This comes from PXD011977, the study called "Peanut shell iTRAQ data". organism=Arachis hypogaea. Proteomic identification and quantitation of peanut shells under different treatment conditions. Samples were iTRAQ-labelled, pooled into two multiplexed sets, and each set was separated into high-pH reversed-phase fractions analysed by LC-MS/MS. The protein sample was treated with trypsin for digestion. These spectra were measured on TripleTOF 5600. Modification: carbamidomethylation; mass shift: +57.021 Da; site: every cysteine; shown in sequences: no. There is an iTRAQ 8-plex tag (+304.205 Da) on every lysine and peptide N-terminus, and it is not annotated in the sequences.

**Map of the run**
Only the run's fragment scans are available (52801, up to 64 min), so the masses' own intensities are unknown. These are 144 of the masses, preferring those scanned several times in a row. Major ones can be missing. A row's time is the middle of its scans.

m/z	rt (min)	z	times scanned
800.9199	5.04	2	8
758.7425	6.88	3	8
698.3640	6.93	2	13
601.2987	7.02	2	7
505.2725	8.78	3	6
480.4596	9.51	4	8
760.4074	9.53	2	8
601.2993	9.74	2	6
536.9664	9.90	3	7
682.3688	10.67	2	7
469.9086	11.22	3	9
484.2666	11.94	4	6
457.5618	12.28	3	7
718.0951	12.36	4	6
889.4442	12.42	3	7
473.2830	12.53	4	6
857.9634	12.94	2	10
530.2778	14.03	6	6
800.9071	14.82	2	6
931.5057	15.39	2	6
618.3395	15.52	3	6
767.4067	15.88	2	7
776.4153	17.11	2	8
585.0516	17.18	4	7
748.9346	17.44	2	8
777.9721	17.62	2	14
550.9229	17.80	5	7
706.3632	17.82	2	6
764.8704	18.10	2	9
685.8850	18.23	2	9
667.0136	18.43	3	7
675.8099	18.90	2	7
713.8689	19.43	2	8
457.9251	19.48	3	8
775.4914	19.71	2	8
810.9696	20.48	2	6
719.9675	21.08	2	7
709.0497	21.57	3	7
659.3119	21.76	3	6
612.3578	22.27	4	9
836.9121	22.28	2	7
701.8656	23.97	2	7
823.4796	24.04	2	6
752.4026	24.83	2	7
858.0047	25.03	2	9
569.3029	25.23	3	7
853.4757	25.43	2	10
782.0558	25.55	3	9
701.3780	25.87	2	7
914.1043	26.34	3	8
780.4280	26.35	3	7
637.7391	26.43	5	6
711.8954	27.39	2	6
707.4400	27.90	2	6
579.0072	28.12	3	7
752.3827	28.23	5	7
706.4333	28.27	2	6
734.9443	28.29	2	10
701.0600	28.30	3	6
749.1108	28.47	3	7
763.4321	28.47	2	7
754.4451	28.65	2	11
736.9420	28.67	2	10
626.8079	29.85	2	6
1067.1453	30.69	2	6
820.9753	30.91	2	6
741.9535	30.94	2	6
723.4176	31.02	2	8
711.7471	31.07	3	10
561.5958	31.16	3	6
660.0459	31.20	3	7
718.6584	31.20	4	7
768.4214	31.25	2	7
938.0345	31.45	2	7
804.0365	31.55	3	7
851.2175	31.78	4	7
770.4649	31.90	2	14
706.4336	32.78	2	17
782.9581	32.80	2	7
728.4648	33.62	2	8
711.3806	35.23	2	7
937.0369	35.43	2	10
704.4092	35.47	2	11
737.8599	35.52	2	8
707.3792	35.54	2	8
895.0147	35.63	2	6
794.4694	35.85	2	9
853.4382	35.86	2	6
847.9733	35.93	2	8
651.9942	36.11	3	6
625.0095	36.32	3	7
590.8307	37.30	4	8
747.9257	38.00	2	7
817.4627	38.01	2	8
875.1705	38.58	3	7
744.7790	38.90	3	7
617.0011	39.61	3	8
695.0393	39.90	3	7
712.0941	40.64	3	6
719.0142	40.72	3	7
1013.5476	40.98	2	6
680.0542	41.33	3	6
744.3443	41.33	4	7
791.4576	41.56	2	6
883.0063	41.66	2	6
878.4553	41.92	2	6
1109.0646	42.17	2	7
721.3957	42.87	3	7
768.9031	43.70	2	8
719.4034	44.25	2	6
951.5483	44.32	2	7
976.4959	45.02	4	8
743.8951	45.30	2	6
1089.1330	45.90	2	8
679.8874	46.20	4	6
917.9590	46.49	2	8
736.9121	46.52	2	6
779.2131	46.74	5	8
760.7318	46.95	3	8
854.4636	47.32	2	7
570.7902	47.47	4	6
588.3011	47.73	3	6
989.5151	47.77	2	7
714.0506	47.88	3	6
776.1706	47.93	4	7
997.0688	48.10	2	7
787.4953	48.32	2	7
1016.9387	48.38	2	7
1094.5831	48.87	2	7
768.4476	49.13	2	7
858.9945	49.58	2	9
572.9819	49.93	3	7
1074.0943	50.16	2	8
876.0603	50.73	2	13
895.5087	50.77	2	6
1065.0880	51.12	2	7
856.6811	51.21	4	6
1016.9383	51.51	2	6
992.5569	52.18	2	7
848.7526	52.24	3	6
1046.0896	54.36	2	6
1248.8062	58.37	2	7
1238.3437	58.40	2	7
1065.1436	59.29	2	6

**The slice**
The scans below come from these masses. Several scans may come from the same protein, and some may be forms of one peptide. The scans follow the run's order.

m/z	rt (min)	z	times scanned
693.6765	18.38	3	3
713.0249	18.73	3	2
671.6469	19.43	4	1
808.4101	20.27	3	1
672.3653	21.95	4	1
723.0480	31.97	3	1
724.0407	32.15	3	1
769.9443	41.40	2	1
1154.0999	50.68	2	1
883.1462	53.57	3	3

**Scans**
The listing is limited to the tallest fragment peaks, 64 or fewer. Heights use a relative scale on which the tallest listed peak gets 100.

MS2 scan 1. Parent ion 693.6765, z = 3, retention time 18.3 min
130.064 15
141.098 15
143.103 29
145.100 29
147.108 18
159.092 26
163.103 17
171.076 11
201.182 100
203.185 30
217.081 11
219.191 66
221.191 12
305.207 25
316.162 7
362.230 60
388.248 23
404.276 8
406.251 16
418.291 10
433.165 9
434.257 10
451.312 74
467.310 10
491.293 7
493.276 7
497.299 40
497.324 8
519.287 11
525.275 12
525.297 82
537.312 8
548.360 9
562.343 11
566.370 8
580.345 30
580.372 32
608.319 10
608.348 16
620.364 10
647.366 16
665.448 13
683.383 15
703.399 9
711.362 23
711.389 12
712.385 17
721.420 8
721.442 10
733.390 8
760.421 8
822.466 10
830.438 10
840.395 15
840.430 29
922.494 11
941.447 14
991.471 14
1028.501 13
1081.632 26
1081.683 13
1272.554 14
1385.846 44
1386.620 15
Rank 1: GYWETSEDNIEK
Match probability: 99%
Annotation: imm W at 159.092, b1 at 362.230, y1 at 451.312, a2 at 497.299, b2 at 525.297, y2-H2O at 562.343, y2 at 580.372, a3 at 683.383, b3 at 711.389, b4 at 840.430, b6 at 1028.501, b8 at 1272.554, b9 at 1386.620

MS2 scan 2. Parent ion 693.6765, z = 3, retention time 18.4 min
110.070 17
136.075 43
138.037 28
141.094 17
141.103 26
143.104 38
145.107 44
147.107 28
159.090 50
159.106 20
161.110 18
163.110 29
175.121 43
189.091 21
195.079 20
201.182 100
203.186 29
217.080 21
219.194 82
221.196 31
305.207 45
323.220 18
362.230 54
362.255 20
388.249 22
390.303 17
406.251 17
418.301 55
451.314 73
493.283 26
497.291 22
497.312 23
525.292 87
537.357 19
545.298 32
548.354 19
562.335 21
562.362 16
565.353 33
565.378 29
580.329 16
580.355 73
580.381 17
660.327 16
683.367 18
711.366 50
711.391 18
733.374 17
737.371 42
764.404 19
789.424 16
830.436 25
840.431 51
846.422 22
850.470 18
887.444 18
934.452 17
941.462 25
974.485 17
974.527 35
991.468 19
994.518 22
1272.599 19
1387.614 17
Same precursor as scan 1 and at about the same time. Recurring here: that scan's b1, b2 and y1.
Rank 1: GYWETSEDNIEK
Match probability: 99%
Annotation: imm Y at 136.075, imm W at 159.090, b1 at 362.230, y1 at 451.314, a2 at 497.291, b2 at 525.292, y2 at 580.355, a3 at 683.367, b3 at 711.366, b5 at 941.462

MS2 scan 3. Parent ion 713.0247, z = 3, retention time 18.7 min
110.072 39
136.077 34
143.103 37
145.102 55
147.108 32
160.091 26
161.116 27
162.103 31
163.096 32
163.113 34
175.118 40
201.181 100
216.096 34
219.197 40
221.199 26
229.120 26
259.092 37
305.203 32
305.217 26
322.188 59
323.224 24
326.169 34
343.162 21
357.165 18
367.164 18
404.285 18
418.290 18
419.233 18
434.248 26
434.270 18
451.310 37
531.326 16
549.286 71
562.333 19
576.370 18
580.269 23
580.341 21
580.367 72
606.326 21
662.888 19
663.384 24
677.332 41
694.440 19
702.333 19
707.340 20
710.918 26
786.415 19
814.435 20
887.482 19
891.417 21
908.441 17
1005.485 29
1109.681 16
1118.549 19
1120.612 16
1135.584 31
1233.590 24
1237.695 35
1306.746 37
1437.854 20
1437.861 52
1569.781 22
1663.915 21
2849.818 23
Rank 1: EDQPLDINATREEFR
Match probability: 99%
Annotation: y1 at 175.118, y2 at 322.188, internal PLD at 326.169, internal DIN at 343.162, b1 at 434.248, b2 at 549.286, y4 at 580.269, b3 at 677.332, b5 at 887.482, y7-NH3 at 891.417, y7 at 908.441, y8-NH3 at 1005.485, y9-NH3 at 1118.549, y9 at 1135.584, y10-NH3 at 1233.590

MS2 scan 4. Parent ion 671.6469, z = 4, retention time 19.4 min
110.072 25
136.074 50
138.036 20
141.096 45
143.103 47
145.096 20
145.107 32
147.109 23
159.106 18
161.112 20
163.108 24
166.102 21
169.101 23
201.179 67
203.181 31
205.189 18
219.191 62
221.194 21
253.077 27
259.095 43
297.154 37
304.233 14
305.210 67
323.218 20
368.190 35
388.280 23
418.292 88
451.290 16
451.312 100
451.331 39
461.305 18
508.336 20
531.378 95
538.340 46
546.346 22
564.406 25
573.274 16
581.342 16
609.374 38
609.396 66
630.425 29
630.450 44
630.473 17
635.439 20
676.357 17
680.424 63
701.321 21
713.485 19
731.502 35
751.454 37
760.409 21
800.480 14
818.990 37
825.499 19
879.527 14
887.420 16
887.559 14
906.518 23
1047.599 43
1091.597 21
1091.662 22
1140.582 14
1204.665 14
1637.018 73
Rank 1: LLVTSSEGIKPAQAAASK
Match probability: 99%
Annotation: internal PAQ at 297.154, intact tag at 305.210, internal PAQA at 368.190, b1 at 418.292, y1 at 451.312, b2 at 531.378, y2 at 538.340, y3 at 609.396, b3 at 630.450, y4 at 680.424, b4-H2O at 713.485, b4 at 731.502, y5 at 751.454, b10²⁺ at 818.990, y11²⁺ at 825.499, y6 at 879.527, b6-H2O at 887.559, y8 at 1047.599, b10 at 1637.018

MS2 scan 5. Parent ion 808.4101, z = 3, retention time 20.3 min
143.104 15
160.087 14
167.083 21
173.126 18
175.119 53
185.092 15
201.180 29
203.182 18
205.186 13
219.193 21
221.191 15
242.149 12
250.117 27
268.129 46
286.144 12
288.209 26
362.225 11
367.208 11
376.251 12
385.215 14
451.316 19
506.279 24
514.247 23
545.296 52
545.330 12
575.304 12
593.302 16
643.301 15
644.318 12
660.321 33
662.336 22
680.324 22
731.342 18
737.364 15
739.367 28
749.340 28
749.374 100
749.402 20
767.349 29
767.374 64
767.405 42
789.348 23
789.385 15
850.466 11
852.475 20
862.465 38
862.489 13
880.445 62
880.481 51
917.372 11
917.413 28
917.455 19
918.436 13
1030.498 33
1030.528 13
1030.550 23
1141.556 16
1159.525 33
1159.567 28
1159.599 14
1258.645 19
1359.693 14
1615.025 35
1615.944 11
Rank 1: GGSSSSIPSTVEIQEDQELR
Match probability: 99%
Annotation: y1 at 175.119, internal PST-H2O at 268.129, internal PST at 286.144, y2 at 288.209, b3 at 506.279, y4 at 545.296, b4-H2O at 575.304, y5-NH3 at 643.301, y5 at 660.321, b5-H2O at 662.336, b6-H2O at 749.374, b6 at 767.374, y6 at 789.385, a7 at 852.475, b7-H2O at 862.465, b7 at 880.481, y7 at 917.455, y8 at 1030.528, y9-H2O at 1141.556, y9 at 1159.567, y10 at 1258.645, y11 at 1359.693

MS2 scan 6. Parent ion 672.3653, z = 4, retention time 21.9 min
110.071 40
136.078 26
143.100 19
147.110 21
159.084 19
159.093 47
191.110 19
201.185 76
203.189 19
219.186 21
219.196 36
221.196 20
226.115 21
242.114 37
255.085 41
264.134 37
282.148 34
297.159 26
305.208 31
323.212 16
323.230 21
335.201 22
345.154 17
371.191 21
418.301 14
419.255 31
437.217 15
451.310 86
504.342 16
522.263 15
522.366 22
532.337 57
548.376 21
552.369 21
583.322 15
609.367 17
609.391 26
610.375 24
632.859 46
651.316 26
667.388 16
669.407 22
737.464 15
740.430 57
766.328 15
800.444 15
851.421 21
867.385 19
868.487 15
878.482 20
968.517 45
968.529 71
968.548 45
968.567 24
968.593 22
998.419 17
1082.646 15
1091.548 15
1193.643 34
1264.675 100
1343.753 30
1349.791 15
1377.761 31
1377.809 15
Rank 1: NIHALDPQAIPTTAAMQSAK
Match probability: 99%
Annotation: imm H at 110.071, b3²⁺ at 335.201, internal PTTA at 371.191, b1 at 419.255, y1 at 451.310, a2 at 504.342, y2 at 522.366, b2 at 532.337, y3 at 609.391, b9²⁺ at 632.859, b3 at 669.407, b4 at 740.430, y5 at 868.487, b6 at 968.548, b8 at 1193.643, b9 at 1264.675, b10 at 1377.761

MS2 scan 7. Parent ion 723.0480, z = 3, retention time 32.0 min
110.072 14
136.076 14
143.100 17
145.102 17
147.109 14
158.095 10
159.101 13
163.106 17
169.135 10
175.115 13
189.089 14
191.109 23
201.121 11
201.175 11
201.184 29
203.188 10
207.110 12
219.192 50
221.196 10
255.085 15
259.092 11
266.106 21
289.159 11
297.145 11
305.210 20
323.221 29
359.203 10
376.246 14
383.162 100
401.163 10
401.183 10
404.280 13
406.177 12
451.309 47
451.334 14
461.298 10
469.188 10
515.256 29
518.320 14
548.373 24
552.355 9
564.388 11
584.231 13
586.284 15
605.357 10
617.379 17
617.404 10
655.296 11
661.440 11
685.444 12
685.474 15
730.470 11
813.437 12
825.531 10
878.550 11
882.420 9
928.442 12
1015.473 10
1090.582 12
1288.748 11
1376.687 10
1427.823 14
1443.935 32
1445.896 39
Rank 1: VNVLFM[Oxidation]QSDGGLAPENR
Match probability: 99%
Annotation: y1-NH3 at 158.095, y1 at 175.115, y2 at 289.159, intact tag at 305.210, y3-NH3 at 401.183, b1 at 404.280, y4 at 515.256, b2 at 518.320, y5 at 586.284, b3 at 617.379, b4 at 730.470, y16²⁺ at 882.420, y9 at 928.442, y10 at 1015.473

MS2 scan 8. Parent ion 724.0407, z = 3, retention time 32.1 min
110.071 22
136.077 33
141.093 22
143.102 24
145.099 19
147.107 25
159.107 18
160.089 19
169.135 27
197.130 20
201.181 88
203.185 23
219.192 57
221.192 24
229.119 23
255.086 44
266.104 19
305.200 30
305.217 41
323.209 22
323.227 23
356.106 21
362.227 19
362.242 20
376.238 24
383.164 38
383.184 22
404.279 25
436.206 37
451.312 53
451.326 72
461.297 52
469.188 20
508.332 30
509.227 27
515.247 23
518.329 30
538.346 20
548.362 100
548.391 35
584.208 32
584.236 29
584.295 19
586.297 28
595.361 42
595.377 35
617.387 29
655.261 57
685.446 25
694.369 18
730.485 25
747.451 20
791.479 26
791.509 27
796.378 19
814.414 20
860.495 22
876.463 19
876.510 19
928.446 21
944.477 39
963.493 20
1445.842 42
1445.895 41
Rank 1: VNVLFM[Oxidation]QSDGGLAPENR picked at isotope +3
Match probability: 45%
Could also be: something else [55%]
Annotation: b1 at 404.279, y4 at 515.247, b2 at 518.329, y5 at 586.297, b3 at 617.387, b4 at 730.485, y9 at 928.446

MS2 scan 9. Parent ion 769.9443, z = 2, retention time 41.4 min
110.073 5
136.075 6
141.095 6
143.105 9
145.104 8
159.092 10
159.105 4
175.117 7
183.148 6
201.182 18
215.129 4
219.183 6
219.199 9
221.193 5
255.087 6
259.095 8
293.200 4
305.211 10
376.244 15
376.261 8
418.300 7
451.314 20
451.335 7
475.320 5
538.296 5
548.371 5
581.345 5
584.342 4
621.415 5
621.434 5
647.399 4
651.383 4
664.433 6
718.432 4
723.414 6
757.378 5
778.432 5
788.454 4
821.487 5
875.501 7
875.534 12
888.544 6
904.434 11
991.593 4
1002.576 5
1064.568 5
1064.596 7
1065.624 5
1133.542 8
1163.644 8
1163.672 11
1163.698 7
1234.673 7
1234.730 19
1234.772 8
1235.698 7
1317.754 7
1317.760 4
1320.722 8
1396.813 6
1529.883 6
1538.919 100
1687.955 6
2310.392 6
Rank 1: AVTAAAVIYSLR
Match probability: 99%
Annotation: imm Y at 136.075, y1 at 175.117, intact tag at 305.211, b1 at 376.244, b2 at 475.320, y4 at 538.296, a3 at 548.371, b4 at 647.399, y5 at 651.383, b5 at 718.432, y7 at 821.487, y8-NH3 at 875.501, b7 at 888.544, y10 at 1064.596, y11 at 1163.672, prec at 1538.919

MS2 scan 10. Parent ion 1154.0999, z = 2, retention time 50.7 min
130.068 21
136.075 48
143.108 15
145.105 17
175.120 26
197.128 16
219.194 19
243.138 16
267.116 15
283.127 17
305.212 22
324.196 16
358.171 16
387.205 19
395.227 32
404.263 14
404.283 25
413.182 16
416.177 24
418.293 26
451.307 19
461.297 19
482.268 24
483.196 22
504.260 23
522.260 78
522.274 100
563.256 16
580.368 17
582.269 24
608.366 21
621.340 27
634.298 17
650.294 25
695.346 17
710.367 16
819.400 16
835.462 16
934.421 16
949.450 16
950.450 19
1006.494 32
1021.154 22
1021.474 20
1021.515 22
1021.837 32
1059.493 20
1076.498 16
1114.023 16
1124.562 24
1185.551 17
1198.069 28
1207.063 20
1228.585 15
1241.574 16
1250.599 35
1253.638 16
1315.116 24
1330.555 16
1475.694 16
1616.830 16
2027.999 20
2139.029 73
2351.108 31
Rank 1: no confident match

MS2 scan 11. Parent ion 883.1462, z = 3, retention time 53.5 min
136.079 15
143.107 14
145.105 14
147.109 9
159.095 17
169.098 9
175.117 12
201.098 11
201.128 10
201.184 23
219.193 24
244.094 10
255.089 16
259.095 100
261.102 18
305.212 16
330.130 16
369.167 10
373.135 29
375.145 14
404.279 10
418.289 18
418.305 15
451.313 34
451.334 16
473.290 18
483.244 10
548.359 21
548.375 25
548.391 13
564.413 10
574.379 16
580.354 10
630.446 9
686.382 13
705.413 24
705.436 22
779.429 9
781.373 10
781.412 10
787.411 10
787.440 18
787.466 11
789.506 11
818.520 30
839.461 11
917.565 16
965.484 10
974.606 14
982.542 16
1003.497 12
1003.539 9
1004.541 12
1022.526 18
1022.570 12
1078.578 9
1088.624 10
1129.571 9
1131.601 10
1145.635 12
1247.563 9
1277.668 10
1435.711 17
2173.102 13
Rank 1: LGVMLVGWGGNNGSTLTGGVIANR
Match probability: 99%
Annotation: imm W at 159.095, y1 at 175.117, intact tag at 305.212, b1 at 418.289, y4 at 473.290, b3 at 574.379, y7 at 686.382, b4 at 705.436, y8 at 787.440, b5 at 818.520, b6 at 917.565, b7 at 974.606, y11 at 1088.624, y12 at 1145.635, y22 at 2173.102

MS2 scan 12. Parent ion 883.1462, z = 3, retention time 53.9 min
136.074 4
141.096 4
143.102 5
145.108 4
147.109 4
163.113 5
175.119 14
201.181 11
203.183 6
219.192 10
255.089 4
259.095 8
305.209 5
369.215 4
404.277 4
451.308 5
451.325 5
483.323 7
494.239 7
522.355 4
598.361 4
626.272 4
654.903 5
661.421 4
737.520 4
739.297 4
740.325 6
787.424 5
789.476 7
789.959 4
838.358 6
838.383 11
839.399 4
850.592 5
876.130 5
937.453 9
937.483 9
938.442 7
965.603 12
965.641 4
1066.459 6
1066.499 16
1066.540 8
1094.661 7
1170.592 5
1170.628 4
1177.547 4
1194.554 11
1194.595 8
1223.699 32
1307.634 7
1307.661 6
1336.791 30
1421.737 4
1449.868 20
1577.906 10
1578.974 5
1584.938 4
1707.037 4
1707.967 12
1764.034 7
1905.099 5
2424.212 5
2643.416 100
Rank 1: LGVMLVGWGGNNGSTLTGGVIANR
Match probability: 60%
Could also be: something else [40%]
Annotation: y1 at 175.119
Looks chimeric with: KIDEEILQEVVNMGFDR/3 at m/z 881.82, with y4 at 494.239, y7 at 838.383, b2 at 850.592, y8 at 937.453, y9 at 1066.499, b4 at 1094.661, y10 at 1194.554, y11 at 1307.634, b6 at 1336.791, b7 at 1449.868

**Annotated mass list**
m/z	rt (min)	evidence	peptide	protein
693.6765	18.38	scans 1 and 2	GYWETSEDNIEK	magnesium chelatase (A0A445AIA6)
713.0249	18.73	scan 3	EDQPLDINATREEFR	5-oxoprolinase (A0A445BAM1)
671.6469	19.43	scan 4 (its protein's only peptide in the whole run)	LLVTSSEGIKPAQAAASK	Oxalate--CoA ligase (A0A445CZ64) (rests on one peptide)
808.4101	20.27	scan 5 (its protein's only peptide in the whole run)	GGSSSSIPSTVEIQEDQELR	Peroxisomal membrane protein PEX14 (A0A445EPS2) (rests on one peptide)
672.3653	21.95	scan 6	NIHALDPQAIPTTAAMQSAK	magnesium chelatase (A0A445AIA6)
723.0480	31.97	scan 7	VNVLFM[Oxidation]QSDGGLAPENR	5-oxoprolinase (A0A445BAM1)
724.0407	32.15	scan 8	VNVLFM[Oxidation]QSDGGLAPENR picked at isotope +3 (only a guess)	5-oxoprolinase (A0A445BAM1), if the peptide is right
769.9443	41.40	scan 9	AVTAAAVIYSLR	5-oxoprolinase (A0A445BAM1)
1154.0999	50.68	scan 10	unlabelled	-
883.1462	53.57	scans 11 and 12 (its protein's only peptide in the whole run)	LGVMLVGWGGNNGSTLTGGVIANR	inositol-3-phosphate synthase (A0A444ZX63) (rests on one peptide)

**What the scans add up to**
- Scans 1, 2 and 6: 2 peptides of magnesium chelatase (Ahy_B02g060283, A0A445AIA6). These scans cover residues 993-1012 and 1359-1370 of its 1387 residues.
- Scans 3, 7 and 9: 3 peptides of 5-oxoprolinase (Ahy_A10g050848, A0A445BAM1). These scans cover residues 272-288, 423-437 and 1043-1054 of its 1271 residues. Scan 8 may belong here too.